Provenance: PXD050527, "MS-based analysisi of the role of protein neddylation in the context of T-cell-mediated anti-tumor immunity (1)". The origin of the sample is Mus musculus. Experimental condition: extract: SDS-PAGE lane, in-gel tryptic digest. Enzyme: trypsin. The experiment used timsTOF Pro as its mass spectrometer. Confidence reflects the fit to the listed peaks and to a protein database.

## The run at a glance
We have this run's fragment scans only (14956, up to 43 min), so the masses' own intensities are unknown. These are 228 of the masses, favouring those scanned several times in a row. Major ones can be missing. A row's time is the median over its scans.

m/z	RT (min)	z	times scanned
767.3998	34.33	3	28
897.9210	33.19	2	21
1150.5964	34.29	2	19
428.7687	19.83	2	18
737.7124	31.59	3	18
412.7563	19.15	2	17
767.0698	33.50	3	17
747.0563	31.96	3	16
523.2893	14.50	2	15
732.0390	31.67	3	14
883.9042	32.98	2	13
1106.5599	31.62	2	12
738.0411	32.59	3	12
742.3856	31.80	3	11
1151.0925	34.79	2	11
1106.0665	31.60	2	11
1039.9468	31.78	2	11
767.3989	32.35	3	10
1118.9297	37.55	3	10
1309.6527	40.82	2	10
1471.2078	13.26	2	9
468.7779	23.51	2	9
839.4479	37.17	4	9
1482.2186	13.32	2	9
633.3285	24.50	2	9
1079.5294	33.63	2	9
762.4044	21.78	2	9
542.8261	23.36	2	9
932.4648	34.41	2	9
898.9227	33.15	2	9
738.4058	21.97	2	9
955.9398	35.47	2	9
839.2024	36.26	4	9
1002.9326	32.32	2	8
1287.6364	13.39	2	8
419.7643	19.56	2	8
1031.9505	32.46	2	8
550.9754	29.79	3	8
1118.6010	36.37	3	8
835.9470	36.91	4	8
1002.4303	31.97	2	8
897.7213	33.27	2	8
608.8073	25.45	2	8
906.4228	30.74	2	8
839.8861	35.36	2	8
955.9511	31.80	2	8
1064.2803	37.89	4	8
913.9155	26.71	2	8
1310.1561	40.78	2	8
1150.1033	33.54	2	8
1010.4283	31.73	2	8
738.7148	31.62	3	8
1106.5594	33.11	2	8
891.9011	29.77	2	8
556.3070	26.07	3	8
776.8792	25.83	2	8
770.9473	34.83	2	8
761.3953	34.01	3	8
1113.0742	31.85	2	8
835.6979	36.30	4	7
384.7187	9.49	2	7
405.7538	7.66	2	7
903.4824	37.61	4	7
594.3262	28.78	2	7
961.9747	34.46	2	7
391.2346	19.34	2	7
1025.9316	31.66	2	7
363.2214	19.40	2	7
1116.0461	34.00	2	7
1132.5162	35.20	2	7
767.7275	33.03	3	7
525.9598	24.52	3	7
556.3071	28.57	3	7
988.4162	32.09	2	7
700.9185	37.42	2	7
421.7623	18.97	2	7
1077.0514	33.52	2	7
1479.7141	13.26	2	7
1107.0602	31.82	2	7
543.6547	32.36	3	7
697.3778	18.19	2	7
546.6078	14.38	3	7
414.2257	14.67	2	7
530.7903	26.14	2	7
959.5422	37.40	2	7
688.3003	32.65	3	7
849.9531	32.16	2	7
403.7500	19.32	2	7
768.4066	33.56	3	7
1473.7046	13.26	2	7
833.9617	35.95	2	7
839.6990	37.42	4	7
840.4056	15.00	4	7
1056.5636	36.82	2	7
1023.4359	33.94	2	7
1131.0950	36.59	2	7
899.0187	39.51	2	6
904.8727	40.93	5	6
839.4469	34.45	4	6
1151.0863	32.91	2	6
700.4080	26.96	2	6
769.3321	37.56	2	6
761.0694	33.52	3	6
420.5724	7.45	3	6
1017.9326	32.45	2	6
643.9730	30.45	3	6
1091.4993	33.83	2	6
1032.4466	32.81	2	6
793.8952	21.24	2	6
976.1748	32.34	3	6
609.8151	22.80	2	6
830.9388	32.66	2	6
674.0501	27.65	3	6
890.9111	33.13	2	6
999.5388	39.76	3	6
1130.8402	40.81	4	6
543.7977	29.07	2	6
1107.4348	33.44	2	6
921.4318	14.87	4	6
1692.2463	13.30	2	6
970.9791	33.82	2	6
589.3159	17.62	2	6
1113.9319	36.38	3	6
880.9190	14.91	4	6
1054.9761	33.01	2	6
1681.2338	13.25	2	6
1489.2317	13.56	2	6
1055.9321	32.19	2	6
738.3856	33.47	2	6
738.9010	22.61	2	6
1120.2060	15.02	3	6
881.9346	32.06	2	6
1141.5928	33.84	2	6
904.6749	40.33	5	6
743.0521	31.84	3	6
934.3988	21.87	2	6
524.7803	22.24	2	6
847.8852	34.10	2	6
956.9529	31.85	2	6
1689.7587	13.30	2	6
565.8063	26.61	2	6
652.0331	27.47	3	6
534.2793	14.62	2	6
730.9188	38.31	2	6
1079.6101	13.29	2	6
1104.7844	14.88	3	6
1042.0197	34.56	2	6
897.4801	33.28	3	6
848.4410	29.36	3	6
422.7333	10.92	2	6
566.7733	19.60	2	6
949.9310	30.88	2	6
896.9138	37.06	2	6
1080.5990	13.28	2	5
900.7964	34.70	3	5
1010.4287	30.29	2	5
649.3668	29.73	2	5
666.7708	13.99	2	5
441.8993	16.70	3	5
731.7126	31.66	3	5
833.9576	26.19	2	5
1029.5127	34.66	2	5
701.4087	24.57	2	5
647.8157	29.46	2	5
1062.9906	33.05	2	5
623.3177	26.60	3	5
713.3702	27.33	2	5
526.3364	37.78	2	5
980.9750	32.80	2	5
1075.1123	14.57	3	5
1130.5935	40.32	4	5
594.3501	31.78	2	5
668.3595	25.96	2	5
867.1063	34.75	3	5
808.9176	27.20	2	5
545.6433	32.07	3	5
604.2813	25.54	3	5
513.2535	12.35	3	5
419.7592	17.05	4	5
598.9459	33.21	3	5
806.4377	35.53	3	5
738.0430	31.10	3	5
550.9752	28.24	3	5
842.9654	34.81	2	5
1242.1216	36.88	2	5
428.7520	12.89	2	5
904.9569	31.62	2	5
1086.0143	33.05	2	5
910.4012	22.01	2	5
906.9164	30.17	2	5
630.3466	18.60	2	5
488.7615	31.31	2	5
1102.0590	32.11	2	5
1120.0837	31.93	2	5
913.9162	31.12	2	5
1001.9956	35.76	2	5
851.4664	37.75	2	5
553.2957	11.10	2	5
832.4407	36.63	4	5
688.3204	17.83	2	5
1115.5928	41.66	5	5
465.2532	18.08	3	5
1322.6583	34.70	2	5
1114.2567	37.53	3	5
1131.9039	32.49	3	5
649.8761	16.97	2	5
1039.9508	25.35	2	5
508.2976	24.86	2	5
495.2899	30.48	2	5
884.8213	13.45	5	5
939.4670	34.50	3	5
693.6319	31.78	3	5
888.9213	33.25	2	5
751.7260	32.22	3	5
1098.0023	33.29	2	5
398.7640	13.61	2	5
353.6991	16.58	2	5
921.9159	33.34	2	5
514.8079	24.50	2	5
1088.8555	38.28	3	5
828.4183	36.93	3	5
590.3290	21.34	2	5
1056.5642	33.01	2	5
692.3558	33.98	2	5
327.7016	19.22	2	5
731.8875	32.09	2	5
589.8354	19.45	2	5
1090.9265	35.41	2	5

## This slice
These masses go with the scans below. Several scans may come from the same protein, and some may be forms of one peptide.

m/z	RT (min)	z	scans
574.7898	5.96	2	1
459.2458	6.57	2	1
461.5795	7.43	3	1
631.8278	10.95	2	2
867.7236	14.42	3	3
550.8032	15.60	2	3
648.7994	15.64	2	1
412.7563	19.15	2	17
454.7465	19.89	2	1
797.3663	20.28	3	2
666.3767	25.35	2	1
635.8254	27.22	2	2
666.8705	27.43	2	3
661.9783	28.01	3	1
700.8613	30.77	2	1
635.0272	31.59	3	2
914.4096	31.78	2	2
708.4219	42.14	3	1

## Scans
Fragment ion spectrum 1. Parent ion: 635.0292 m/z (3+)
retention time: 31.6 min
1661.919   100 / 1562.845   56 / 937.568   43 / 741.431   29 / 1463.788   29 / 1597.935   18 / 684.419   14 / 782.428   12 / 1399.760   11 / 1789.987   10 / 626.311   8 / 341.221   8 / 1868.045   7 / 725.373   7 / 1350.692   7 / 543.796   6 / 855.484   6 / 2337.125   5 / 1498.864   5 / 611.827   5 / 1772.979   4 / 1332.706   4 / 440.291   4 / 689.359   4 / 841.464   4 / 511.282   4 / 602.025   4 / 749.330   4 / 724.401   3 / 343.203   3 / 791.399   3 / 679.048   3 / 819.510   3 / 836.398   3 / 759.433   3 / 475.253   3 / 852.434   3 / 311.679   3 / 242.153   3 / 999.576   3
Interpretation: LQVVLEHM[+15.9949]PVGPDAILR
How sure: 0.90
Protein: Large proline-rich protein BAG6 (Bag6, Q9Z1R2)
Fragment ions:
y15: 1661.92
y14: 1562.85
y9: 937.57
y7: 741.43
y13: 1463.79
y6: 684.42
y16: 1789.99
b3: 341.22
y12: 1350.69
y16-17: 1772.98
b4: 440.29
y7-17: 724.40
b8-17^2: 475.25
b2: 242.15
b9-64: 999.58

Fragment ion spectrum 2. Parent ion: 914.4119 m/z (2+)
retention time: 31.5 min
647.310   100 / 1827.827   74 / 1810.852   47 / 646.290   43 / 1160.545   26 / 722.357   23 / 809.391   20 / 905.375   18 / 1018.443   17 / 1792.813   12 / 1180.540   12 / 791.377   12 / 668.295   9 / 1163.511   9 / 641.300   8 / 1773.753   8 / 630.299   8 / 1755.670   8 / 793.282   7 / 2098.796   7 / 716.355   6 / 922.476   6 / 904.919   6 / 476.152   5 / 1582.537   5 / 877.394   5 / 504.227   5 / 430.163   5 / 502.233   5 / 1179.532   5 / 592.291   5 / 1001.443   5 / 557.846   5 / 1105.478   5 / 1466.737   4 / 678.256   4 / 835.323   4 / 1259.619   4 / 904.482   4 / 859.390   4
Interpretation: FFGGC[+57.0215]VPEM[+15.9949]ALTPDDR
How sure: 0.90
Protein: Methionine--tRNA ligase, cytoplasmic (Mars1, Q68FL6)
Fragment ions:
p: 1827.83
y10: 1160.55
b6: 668.30
y11^2: 630.30
y6: 716.36
y4: 502.23
y11: 1259.62

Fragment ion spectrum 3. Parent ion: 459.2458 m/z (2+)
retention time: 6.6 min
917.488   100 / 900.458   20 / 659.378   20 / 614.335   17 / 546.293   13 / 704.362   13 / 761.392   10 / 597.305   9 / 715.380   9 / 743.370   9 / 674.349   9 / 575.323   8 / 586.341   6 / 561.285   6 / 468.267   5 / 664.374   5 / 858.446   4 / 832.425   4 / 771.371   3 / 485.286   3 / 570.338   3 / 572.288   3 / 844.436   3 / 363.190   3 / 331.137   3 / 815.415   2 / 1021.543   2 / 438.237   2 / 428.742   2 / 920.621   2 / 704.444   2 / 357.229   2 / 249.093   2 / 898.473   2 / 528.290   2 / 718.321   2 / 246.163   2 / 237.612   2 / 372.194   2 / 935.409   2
Interpretation: RSLQEER
How sure: 0.99
Protein: Arginine--tRNA ligase, cytoplasmic (Rars1, Q9D0I9) (or a close relative)
Fragment ions:
p: 917.49
b5: 614.34
y6: 761.39
b5-17: 597.31
a6: 715.38
b6: 743.37
y5: 674.35
a5: 586.34
b4-17: 468.27
b4: 485.29
b6-18^2: 363.19
b3: 357.23
b6^2: 372.19

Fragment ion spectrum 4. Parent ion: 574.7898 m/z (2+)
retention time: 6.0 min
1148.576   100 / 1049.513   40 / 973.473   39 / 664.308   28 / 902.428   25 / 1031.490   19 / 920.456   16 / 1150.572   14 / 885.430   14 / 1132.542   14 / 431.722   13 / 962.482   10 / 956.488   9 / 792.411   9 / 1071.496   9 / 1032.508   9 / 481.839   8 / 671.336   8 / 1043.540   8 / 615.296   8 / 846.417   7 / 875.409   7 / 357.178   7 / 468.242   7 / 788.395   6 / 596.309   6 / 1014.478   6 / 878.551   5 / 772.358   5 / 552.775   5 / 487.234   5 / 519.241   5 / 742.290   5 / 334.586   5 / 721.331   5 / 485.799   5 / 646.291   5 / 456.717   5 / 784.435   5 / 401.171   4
Interpretation: VEQKEEC[+57.0215]VK
How sure: 0.98
Protein: Transferrin receptor protein 1 (Tfrc, Q62351)
Fragment ions:
y8: 1049.51
y5: 664.31
y7-18: 902.43
y8-18: 1031.49
y7: 920.46
b3: 357.18
b4-17: 468.24
b5-18: 596.31
y5-18: 646.29

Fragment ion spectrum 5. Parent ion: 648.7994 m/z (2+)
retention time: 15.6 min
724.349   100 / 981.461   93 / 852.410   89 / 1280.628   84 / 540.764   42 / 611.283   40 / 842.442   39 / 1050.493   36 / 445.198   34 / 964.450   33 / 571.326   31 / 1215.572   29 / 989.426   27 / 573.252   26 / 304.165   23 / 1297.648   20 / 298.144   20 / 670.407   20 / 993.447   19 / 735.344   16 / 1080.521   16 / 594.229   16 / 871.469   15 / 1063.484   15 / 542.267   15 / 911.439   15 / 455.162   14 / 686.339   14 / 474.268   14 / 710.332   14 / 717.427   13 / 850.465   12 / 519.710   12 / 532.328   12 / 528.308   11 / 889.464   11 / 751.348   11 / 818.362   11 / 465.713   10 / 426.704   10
Interpretation: DTVEQLRC[+47.9847]ER
How sure: 0.90
Protein: Methionine--tRNA ligase, cytoplasmic (Mars1, Q68FL6)
Fragment ions:
y5: 724.35
y7: 981.46
y6: 852.41
y8^2: 540.76
b7: 842.44
b4: 445.20
b5: 573.25
y2: 304.17
b3-18: 298.14
b8: 993.45
y8: 1080.52
y4-17: 594.23
y8-17: 1063.48
y3: 455.16
b6: 686.34
y6^2: 426.70

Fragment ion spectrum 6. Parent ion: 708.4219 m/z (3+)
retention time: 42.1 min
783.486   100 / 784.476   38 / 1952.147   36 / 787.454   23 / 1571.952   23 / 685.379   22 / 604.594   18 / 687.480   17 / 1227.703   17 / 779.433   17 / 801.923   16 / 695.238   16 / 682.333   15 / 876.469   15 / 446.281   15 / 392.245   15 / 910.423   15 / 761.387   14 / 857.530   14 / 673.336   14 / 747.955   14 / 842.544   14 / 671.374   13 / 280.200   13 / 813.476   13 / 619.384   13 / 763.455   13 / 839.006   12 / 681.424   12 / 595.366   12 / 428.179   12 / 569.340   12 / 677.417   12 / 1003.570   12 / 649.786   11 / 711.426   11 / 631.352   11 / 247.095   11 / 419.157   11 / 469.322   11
Interpretation: GIFEALRPLETLPVEGLIR
How sure: 0.60
Protein: Cytoplasmic dynein 1 heavy chain 1 (Dync1h1, Q9JHU4), if the peptide is right
Fragment ions:
y7: 783.49
b7: 787.45
b11: 1227.70
y7^2: 392.25
y15^2: 839.01
y5-18: 569.34
b6: 631.35

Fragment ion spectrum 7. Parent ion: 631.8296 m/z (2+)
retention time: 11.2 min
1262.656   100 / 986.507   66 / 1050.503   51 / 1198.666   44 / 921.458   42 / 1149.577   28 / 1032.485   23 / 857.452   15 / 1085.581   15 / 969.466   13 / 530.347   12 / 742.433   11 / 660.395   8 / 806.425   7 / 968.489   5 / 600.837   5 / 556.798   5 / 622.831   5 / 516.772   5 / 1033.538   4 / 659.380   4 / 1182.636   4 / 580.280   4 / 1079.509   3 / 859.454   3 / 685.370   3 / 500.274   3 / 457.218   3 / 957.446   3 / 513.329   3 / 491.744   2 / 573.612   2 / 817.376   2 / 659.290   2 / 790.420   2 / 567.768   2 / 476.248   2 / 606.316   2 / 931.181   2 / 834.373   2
Interpretation: LVEDM[+15.9949]ENKIR
How sure: 0.99
Protein: F-actin-capping protein subunit beta (Capzb, P47757)
Fragment ions:
p: 1262.66
y8-64: 986.51
y8: 1050.50
y7: 921.46
y9: 1149.58
y8-18: 1032.49
y7-64: 857.45
y4: 530.35
y6-64: 742.43
y6: 806.43
p-18^2: 622.83
y5: 659.38
b8-18: 957.45
y4-17: 513.33

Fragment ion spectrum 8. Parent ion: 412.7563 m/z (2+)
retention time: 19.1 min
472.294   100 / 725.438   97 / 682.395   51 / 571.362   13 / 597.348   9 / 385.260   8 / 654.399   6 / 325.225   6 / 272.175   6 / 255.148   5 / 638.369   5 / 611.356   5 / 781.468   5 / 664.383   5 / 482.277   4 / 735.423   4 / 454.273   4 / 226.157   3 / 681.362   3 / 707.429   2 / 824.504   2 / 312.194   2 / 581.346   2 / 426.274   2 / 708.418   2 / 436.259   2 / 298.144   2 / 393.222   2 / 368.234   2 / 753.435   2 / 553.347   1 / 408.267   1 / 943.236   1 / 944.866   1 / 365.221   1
Interpretation: VPSRLPR
How sure: 0.75
Protein: Mitogen-activated protein kinase 15 (Mapk15, Q80Y86), if the peptide is right
Fragment ions:
y6: 725.44
y3: 385.26
y2: 272.18
y2-17: 255.15
y5-17: 611.36
y6-18: 707.43
y6-17: 708.42
y3-17: 368.23
b5: 553.35

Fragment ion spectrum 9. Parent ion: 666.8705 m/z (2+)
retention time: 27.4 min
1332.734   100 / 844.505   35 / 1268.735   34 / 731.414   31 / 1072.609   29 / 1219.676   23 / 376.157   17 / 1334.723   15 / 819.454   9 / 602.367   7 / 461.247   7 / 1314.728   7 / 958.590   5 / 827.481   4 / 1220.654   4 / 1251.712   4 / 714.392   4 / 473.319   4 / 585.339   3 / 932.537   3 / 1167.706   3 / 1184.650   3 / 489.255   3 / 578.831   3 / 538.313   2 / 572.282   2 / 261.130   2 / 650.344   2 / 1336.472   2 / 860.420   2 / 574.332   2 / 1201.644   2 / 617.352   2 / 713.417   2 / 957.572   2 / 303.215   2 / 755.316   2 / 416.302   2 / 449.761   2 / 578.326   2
Interpretation: LM[+15.9949]DLLEEGLKR
How sure: 0.99
Protein: Arginine--tRNA ligase, cytoplasmic (Rars1, Q9D0I9)
Fragment ions:
p: 1332.73
y7: 844.51
y6: 731.41
y9: 1072.61
b3: 376.16
y5: 602.37
y7-17: 827.48
y6-17: 714.39
y4: 473.32
y5-17: 585.34
b2: 261.13
b7: 860.42
y10-18: 1201.64
y8: 957.57
y2: 303.22
y3: 416.30

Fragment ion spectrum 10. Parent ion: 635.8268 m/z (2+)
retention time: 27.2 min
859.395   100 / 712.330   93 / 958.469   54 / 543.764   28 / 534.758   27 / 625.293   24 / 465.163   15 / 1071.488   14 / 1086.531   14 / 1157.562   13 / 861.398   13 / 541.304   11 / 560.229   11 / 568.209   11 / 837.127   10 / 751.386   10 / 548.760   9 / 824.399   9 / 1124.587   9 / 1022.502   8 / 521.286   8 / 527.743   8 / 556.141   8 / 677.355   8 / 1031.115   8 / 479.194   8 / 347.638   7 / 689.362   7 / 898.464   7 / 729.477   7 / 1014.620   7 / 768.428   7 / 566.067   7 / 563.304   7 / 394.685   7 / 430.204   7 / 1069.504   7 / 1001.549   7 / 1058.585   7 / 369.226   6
Interpretation: LAQVFSDM[+31.9898]ISK
How sure: 0.85
Protein: Transferrin receptor protein 1 (Tfrc, Q62351)
Fragment ions:
y7: 859.40
y6: 712.33
y8: 958.47
y9^2: 543.76
y9-18^2: 534.76
y5: 625.29
y9: 1086.53
y10: 1157.56
y7^2: 430.20
y9-17: 1069.50

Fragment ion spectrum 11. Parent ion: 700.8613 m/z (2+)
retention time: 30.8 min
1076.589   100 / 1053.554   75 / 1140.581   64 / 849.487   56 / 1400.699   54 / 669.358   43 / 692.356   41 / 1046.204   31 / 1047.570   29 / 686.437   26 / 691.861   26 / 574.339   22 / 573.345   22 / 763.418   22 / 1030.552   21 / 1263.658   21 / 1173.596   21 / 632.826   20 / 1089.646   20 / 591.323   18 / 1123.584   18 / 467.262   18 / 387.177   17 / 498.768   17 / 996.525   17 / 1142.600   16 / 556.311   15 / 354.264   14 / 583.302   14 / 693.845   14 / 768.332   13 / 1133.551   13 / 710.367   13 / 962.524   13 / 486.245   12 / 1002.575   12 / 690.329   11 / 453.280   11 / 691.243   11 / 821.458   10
Interpretation: M[+15.9949]ISGM[+15.9949]YLGEIVR
How sure: 0.75
Protein: Hexokinase-2 (Hk2, O08528) (or a close relative), if the peptide is right
Fragment ions:
y10-64: 1076.59
y9: 1053.55
y10: 1140.58
y7: 849.49
p: 1400.70
p-17^2: 692.36
y6: 686.44
p-18^2: 691.86
y5: 573.35
b4-18: 387.18
y8^2: 498.77
y8: 996.53
y5-17: 556.31

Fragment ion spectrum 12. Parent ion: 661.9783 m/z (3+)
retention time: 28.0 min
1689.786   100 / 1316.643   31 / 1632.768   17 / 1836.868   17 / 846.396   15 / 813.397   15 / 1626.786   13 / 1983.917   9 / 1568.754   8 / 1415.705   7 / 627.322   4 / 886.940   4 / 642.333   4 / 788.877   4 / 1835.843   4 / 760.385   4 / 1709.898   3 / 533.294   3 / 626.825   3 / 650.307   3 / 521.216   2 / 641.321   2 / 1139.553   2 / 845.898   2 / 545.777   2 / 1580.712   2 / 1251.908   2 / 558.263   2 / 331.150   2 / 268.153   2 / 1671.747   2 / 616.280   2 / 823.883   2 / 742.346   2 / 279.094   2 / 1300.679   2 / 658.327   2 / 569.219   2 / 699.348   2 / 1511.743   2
Compared with scan 2, this peptide measures about 156.10 Da heavier. Moved by the same mass: scan 2's y4 to 658.33 (y5 here), y10 to 1316.64 (y11 here), y11 to 1415.71 (y12 here).
Interpretation: FFGGC[+57.0215]VPEM[+15.9949]ALTPDDRR
How sure: 0.90
Protein: Methionine--tRNA ligase, cytoplasmic (Mars1, Q68FL6)
Fragment ions:
y15: 1689.79
y11: 1316.64
y14: 1632.77
y16: 1836.87
p: 1983.92
y12: 1415.71
y11-17^2: 650.31
y9^2: 545.78
internal-PEM[+15.9949]AL: 558.26
y15-18: 1671.75
y6-17: 742.35
y5: 658.33
b5: 569.22
y12-18^2: 699.35
y13-64: 1511.74

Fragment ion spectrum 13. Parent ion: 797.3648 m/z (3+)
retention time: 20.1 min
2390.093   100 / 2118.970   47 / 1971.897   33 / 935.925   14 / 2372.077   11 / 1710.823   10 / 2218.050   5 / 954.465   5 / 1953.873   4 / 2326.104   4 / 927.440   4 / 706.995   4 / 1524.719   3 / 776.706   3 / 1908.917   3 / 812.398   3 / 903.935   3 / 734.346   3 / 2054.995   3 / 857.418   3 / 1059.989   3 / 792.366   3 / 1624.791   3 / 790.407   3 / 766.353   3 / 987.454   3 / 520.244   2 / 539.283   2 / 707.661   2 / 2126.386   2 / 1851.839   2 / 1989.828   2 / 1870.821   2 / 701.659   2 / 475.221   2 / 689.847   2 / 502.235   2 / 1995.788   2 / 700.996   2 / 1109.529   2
Interpretation: GDVFTC[+57.0215]SVM[+15.9949]HEALHNHYTQK
How sure: 0.90
Fragment ions:
p: 2390.09
y17: 2118.97
y16: 1971.90
y15^2: 935.93
y14: 1710.82
y18: 2218.05
y16-18: 1953.87
y7: 927.44
y17^3: 707.00
y12: 1524.72
y13^2: 812.40
y15-64^2: 903.94
y17^2: 1059.99
y6: 790.41
b5: 520.24
y4: 539.28
b16: 1851.84
y15: 1870.82
b5-18: 502.24
y18^2: 1109.53

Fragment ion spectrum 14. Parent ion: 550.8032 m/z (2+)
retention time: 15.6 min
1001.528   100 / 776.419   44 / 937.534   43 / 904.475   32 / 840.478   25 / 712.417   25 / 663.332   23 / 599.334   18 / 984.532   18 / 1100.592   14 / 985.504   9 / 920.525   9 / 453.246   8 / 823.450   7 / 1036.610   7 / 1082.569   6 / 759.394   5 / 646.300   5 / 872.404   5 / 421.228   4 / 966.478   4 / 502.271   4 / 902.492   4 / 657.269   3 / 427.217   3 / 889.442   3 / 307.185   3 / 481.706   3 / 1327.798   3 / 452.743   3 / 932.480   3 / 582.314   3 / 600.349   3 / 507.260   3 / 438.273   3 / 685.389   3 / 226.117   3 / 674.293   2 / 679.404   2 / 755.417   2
Interpretation: VPQLNQM[+15.9949]VR
How sure: 0.99
Protein: Transferrin receptor protein 1 (Tfrc, Q62351)
Fragment ions:
y8: 1001.53
y6: 776.42
y8-64: 937.53
y7: 904.48
y7-64: 840.48
y6-64: 712.42
y5: 663.33
y5-64: 599.33
y6-17: 759.39
y5-17: 646.30
y3: 421.23
b3-18: 307.19
y7^2: 452.74
b4: 438.27

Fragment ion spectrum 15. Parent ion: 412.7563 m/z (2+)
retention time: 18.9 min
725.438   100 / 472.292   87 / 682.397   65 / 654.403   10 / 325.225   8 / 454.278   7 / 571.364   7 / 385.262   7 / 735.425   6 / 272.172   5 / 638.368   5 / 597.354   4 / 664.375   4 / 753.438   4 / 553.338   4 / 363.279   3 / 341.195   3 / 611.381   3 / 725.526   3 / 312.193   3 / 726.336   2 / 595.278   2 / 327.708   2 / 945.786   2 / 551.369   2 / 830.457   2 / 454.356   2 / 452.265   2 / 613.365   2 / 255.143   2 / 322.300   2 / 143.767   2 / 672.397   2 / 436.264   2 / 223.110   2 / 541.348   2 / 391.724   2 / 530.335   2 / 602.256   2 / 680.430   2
Interpretation: VPSRLPR
How sure: 0.75
Protein: Mitogen-activated protein kinase 15 (Mapk15, Q80Y86), if the peptide is right
Fragment ions:
y6: 725.44
internal-PSRL: 454.28
y3: 385.26
y2: 272.17
b5: 553.34
y2-17: 255.14
y4: 541.35

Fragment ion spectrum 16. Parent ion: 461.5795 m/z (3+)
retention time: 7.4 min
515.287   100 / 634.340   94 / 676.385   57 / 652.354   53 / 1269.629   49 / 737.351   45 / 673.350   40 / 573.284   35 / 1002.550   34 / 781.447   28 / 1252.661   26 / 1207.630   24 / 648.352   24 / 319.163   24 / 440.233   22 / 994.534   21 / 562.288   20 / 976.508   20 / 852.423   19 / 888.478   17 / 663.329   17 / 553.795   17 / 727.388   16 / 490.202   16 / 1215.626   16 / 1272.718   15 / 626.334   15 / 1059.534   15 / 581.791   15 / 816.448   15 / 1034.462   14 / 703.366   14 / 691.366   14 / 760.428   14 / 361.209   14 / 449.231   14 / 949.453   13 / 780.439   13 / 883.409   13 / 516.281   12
Interpretation: IM[+15.9949]QDVKHPVDGK
How sure: 0.99
Protein: Transferrin receptor protein 1 (Tfrc, Q62351)
Fragment ions:
y5: 515.29
y6-18: 634.34
y11: 1269.63
y3: 319.16
y9: 994.53
internal-M[+15.9949]QDV: 490.20
b10-17^2: 581.79
y7: 780.44

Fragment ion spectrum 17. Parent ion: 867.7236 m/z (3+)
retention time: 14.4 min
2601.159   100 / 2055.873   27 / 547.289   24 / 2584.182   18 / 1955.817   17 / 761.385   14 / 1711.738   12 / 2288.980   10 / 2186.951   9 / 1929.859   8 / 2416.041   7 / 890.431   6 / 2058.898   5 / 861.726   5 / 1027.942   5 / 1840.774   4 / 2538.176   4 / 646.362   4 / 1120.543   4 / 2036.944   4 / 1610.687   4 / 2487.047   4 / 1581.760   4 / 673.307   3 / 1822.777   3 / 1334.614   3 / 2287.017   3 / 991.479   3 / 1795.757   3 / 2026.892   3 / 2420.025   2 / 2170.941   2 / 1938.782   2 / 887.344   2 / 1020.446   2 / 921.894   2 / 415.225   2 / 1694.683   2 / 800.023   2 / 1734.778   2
Interpretation: LAETEETDKSETM[+15.9949]ETEDVPTSSR
How sure: 0.90
Protein: Transferrin receptor protein 1 (Tfrc, Q62351)
Fragment ions:
p: 2601.16
y5: 547.29
b17: 1955.82
y7: 761.39
b15: 1711.74
y19: 2186.95
y8: 890.43
p-18^3: 861.73
b18^2: 1027.94
b16: 1840.77
y6: 646.36
b14: 1610.69
b6: 673.31
b16-18: 1822.78
b12: 1334.61
y9: 991.48
b17-17: 1938.78
y18-18^2: 1020.45
b4: 415.23

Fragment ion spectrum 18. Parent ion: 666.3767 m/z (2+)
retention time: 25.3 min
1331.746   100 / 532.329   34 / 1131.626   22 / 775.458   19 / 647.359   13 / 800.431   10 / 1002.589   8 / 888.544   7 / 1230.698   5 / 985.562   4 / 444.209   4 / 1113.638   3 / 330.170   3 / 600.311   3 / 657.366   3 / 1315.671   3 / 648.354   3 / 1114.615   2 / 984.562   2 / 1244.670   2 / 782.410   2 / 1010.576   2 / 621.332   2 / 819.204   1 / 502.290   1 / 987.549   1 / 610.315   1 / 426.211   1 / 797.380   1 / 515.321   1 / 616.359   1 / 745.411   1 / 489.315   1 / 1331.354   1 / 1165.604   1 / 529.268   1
Interpretation: TVENIKDPLFR
How sure: 0.99
Protein: Cytoplasmic dynein 1 heavy chain 1 (Dync1h1, Q9JHU4)
Fragment ions:
p: 1331.75
y4: 532.33
y9: 1131.63
y6: 775.46
y5: 647.36
b7: 800.43
y8: 1002.59
y7: 888.54
y10: 1230.70
y8-17: 985.56
b4: 444.21
y9-18: 1113.64
b3: 330.17
p-18^2: 657.37
y9-17: 1114.62
y8-18: 984.56
b7-18: 782.41
b9: 1010.58
b4-18: 426.21

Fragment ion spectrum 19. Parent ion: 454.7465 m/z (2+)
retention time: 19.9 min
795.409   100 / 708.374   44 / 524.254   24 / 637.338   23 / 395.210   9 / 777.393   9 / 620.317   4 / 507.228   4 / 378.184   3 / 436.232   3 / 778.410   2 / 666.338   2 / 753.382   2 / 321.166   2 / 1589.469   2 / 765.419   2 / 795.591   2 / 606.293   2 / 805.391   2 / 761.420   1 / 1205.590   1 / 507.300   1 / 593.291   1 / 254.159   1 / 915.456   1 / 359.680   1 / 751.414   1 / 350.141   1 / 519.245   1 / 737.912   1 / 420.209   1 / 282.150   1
Interpretation: ISALEGYR
How sure: 0.99
Protein: Asparagine--tRNA ligase, cytoplasmic (Nars1, Q8BP47)
Fragment ions:
y7: 795.41
y6: 708.37
y4: 524.25
y5: 637.34
y3: 395.21
y7-18: 777.39
y5-17: 620.32
y4-17: 507.23
y3-17: 378.18
y2-17: 321.17
internal-EGY: 350.14

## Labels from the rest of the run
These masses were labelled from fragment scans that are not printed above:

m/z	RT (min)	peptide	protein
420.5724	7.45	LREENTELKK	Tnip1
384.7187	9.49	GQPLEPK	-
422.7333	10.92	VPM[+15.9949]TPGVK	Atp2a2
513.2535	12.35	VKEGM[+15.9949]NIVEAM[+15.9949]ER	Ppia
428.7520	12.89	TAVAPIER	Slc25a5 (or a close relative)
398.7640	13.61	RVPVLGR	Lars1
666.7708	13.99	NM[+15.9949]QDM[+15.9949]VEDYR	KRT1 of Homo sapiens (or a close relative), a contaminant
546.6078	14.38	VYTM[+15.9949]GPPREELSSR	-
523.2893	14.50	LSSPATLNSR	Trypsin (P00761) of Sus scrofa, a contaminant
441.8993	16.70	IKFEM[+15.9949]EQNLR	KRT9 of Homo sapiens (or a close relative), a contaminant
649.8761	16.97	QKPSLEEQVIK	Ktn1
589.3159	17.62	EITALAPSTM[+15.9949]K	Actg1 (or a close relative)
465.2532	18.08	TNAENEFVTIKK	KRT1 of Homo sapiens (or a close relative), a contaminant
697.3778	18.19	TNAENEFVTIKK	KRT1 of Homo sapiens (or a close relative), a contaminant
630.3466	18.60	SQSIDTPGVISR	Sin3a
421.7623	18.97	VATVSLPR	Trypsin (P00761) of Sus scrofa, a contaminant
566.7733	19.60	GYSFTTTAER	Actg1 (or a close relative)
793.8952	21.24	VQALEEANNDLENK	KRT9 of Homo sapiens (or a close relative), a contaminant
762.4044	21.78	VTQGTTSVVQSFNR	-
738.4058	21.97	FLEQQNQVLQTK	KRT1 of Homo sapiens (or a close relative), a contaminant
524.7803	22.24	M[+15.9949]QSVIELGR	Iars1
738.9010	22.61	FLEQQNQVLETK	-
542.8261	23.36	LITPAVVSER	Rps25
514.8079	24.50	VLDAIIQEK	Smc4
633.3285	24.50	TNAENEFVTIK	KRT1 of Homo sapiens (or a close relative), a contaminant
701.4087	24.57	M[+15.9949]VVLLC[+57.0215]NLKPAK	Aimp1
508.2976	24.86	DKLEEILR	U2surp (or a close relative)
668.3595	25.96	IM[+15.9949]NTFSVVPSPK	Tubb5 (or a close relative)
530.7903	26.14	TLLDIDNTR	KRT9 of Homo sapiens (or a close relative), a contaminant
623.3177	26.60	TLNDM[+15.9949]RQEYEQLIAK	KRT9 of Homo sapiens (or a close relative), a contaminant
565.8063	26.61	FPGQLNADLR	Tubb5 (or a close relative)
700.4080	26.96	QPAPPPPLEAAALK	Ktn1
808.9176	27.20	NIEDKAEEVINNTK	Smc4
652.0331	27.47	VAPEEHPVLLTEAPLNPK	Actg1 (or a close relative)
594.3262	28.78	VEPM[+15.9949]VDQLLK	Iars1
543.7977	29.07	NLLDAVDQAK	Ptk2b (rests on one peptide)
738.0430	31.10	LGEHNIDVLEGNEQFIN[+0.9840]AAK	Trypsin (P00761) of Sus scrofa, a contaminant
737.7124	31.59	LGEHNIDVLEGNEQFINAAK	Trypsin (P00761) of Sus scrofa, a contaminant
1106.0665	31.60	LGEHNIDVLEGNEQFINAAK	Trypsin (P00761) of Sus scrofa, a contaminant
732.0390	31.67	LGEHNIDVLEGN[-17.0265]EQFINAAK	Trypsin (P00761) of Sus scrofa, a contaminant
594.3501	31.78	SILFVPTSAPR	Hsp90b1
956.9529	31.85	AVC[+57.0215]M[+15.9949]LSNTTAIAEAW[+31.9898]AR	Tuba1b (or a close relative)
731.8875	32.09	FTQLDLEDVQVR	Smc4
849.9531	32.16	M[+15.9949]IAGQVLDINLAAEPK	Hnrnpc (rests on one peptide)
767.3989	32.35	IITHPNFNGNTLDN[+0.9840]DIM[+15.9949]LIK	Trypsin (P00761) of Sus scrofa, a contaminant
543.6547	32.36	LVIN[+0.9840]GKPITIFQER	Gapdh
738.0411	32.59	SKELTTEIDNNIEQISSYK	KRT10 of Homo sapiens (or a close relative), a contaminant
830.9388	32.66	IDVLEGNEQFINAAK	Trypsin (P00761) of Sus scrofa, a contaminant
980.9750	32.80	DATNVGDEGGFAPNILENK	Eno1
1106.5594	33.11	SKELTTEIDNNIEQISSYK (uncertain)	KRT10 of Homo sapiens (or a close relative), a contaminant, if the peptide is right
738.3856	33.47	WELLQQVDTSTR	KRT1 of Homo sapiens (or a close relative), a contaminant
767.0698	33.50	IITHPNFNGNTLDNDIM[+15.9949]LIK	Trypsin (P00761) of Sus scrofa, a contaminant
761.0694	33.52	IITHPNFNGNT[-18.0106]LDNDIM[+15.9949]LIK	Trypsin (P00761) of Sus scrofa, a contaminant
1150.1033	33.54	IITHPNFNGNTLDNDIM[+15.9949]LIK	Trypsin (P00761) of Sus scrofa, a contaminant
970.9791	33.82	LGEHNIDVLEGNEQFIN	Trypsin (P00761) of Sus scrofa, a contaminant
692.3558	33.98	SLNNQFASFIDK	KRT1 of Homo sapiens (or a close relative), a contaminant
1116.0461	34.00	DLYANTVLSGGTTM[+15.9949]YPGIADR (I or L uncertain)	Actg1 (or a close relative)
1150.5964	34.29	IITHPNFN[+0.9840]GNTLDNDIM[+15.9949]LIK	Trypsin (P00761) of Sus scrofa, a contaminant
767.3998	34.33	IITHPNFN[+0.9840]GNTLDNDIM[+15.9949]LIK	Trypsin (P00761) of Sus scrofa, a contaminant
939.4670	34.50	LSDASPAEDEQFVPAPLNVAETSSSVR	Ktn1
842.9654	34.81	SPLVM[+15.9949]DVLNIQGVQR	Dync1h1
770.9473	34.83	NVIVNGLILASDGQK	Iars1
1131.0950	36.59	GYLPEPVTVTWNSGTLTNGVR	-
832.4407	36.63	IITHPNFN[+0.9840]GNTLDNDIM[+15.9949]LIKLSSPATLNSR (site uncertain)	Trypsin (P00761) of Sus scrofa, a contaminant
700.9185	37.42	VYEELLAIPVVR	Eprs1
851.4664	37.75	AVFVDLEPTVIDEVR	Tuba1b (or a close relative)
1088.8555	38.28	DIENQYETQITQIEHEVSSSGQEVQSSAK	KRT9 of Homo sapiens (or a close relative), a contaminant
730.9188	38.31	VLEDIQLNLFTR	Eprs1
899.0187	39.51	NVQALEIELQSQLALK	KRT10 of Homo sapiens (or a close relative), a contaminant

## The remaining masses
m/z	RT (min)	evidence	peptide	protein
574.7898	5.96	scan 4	VEQKEEC[+57.0215]VK	Tfrc
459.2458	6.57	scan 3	RSLQEER	Rars1 (or a close relative)
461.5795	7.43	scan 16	IM[+15.9949]QDVKHPVDGK	Tfrc
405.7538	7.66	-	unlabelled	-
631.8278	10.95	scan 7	LVEDM[+15.9949]ENKIR	Capzb
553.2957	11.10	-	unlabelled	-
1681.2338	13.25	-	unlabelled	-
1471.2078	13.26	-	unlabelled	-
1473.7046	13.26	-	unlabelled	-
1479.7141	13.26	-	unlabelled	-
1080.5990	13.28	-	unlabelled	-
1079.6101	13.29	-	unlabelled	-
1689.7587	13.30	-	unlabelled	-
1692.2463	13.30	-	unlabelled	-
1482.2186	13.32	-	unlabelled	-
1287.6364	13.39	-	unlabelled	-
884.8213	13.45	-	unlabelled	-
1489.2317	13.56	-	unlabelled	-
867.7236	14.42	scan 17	LAETEETDKSETM[+15.9949]ETEDVPTSSR	Tfrc
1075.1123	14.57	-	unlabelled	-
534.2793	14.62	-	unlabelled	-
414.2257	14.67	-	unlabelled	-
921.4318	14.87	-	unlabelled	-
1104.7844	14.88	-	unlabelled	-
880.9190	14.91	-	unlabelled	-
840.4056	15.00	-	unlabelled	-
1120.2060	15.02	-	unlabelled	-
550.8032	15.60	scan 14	VPQLNQM[+15.9949]VR	Tfrc
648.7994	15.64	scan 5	DTVEQLRC[+47.9847]ER	Mars1
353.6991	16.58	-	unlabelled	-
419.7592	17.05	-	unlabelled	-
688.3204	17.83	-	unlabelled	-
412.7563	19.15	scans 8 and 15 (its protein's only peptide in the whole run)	VPSRLPR (uncertain)	Mapk15, if the peptide is right (rests on one peptide)
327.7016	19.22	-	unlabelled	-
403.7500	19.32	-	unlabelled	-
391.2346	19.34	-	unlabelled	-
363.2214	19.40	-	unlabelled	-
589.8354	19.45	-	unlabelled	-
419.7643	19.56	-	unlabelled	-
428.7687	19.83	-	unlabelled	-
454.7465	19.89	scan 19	ISALEGYR	Nars1
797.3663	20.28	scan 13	GDVFTC[+57.0215]SVM[+15.9949]HEALHNHYTQK	-
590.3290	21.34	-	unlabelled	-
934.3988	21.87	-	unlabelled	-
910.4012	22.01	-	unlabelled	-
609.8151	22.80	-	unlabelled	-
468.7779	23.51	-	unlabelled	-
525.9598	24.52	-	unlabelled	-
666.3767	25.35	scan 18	TVENIKDPLFR	Dync1h1
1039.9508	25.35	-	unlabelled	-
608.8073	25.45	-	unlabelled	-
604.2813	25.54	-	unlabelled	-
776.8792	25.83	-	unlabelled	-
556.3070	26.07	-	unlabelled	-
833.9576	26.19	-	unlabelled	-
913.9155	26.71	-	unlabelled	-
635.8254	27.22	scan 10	LAQVFSDM[+31.9898]ISK	Tfrc
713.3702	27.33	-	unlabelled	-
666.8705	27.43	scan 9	LM[+15.9949]DLLEEGLKR	Rars1
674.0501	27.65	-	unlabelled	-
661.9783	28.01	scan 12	FFGGC[+57.0215]VPEM[+15.9949]ALTPDDRR	Mars1
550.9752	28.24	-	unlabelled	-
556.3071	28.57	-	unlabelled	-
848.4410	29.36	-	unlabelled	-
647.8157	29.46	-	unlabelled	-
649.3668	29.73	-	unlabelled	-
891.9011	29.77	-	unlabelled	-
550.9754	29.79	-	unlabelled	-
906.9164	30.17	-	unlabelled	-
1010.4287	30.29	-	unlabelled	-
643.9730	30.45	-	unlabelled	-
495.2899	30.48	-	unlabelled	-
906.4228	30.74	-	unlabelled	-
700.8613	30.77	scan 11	M[+15.9949]ISGM[+15.9949]YLGEIVR (uncertain)	Hk2 (or a close relative), if the peptide is right
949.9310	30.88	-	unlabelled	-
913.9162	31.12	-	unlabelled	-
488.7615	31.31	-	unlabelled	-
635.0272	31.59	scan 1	LQVVLEHM[+15.9949]PVGPDAILR	Bag6
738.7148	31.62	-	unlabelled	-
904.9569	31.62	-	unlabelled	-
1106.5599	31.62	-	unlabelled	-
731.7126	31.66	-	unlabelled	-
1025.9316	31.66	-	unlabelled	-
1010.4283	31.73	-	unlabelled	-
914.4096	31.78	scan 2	FFGGC[+57.0215]VPEM[+15.9949]ALTPDDR	Mars1
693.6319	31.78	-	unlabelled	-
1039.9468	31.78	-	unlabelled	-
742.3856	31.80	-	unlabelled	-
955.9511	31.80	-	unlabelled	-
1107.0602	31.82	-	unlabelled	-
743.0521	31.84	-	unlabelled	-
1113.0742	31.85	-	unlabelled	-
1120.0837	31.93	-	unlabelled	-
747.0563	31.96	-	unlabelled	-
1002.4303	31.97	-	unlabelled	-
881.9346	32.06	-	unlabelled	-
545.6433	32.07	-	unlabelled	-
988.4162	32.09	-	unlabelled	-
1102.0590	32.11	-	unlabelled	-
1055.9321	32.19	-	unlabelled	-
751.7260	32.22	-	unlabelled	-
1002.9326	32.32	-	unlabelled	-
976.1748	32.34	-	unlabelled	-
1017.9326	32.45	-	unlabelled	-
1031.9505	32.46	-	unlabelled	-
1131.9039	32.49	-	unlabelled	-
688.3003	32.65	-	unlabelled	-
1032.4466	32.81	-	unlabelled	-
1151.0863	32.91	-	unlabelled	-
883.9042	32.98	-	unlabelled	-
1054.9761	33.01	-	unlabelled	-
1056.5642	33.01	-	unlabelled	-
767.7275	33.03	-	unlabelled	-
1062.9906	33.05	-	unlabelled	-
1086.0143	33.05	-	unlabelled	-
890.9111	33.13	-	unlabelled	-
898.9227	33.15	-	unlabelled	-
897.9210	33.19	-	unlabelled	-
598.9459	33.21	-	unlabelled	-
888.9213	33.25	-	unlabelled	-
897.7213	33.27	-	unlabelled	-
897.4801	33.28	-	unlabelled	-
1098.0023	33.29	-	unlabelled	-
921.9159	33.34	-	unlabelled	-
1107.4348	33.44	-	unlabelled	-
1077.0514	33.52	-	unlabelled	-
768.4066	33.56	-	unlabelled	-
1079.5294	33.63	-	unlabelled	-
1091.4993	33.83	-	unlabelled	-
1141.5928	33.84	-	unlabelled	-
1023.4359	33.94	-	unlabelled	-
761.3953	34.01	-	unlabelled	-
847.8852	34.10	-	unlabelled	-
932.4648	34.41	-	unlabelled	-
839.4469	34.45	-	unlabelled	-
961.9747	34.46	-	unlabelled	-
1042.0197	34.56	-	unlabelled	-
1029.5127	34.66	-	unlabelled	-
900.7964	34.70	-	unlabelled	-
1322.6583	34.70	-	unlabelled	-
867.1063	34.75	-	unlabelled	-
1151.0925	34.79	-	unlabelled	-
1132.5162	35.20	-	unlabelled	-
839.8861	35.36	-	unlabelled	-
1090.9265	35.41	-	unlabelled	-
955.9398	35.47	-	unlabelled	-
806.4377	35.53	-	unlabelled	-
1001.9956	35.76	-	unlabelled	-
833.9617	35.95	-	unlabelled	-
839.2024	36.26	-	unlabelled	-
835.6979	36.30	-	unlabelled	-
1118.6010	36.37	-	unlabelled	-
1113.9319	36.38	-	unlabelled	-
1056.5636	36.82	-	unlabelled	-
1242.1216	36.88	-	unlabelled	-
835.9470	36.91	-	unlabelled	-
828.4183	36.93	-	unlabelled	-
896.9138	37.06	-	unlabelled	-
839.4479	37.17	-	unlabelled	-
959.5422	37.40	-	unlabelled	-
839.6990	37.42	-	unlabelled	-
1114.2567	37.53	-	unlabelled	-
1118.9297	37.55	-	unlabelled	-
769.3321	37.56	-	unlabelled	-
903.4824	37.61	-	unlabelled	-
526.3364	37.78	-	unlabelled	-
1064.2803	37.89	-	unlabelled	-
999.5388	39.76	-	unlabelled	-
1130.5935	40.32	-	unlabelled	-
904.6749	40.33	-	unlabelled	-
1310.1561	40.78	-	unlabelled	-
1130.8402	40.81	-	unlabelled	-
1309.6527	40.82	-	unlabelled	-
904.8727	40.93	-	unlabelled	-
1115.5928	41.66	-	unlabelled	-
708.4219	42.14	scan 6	GIFEALRPLETLPVEGLIR (uncertain)	Dync1h1, if the peptide is right

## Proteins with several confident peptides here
- Scans 2, 5 and 12: 3 peptides of Methionine--tRNA ligase, cytoplasmic (Mars1, Q68FL6). These scans cover residues 384-393 and 666-682 of its 902 residues.
- Scans 3 and 9: 2 peptides of Arginine--tRNA ligase, cytoplasmic (Rars1, Q9D0I9). These scans cover residues 60-66 and 462-472 of its 660 residues. 1 of the peptides could also come from a close relative.
- Scans 4, 10, 14, 16 and 17: 5 peptides of Transferrin receptor protein 1 (Tfrc, Q62351). These scans cover residues 92-123, 432-442, 512-523 and 583-591 of its 763 residues.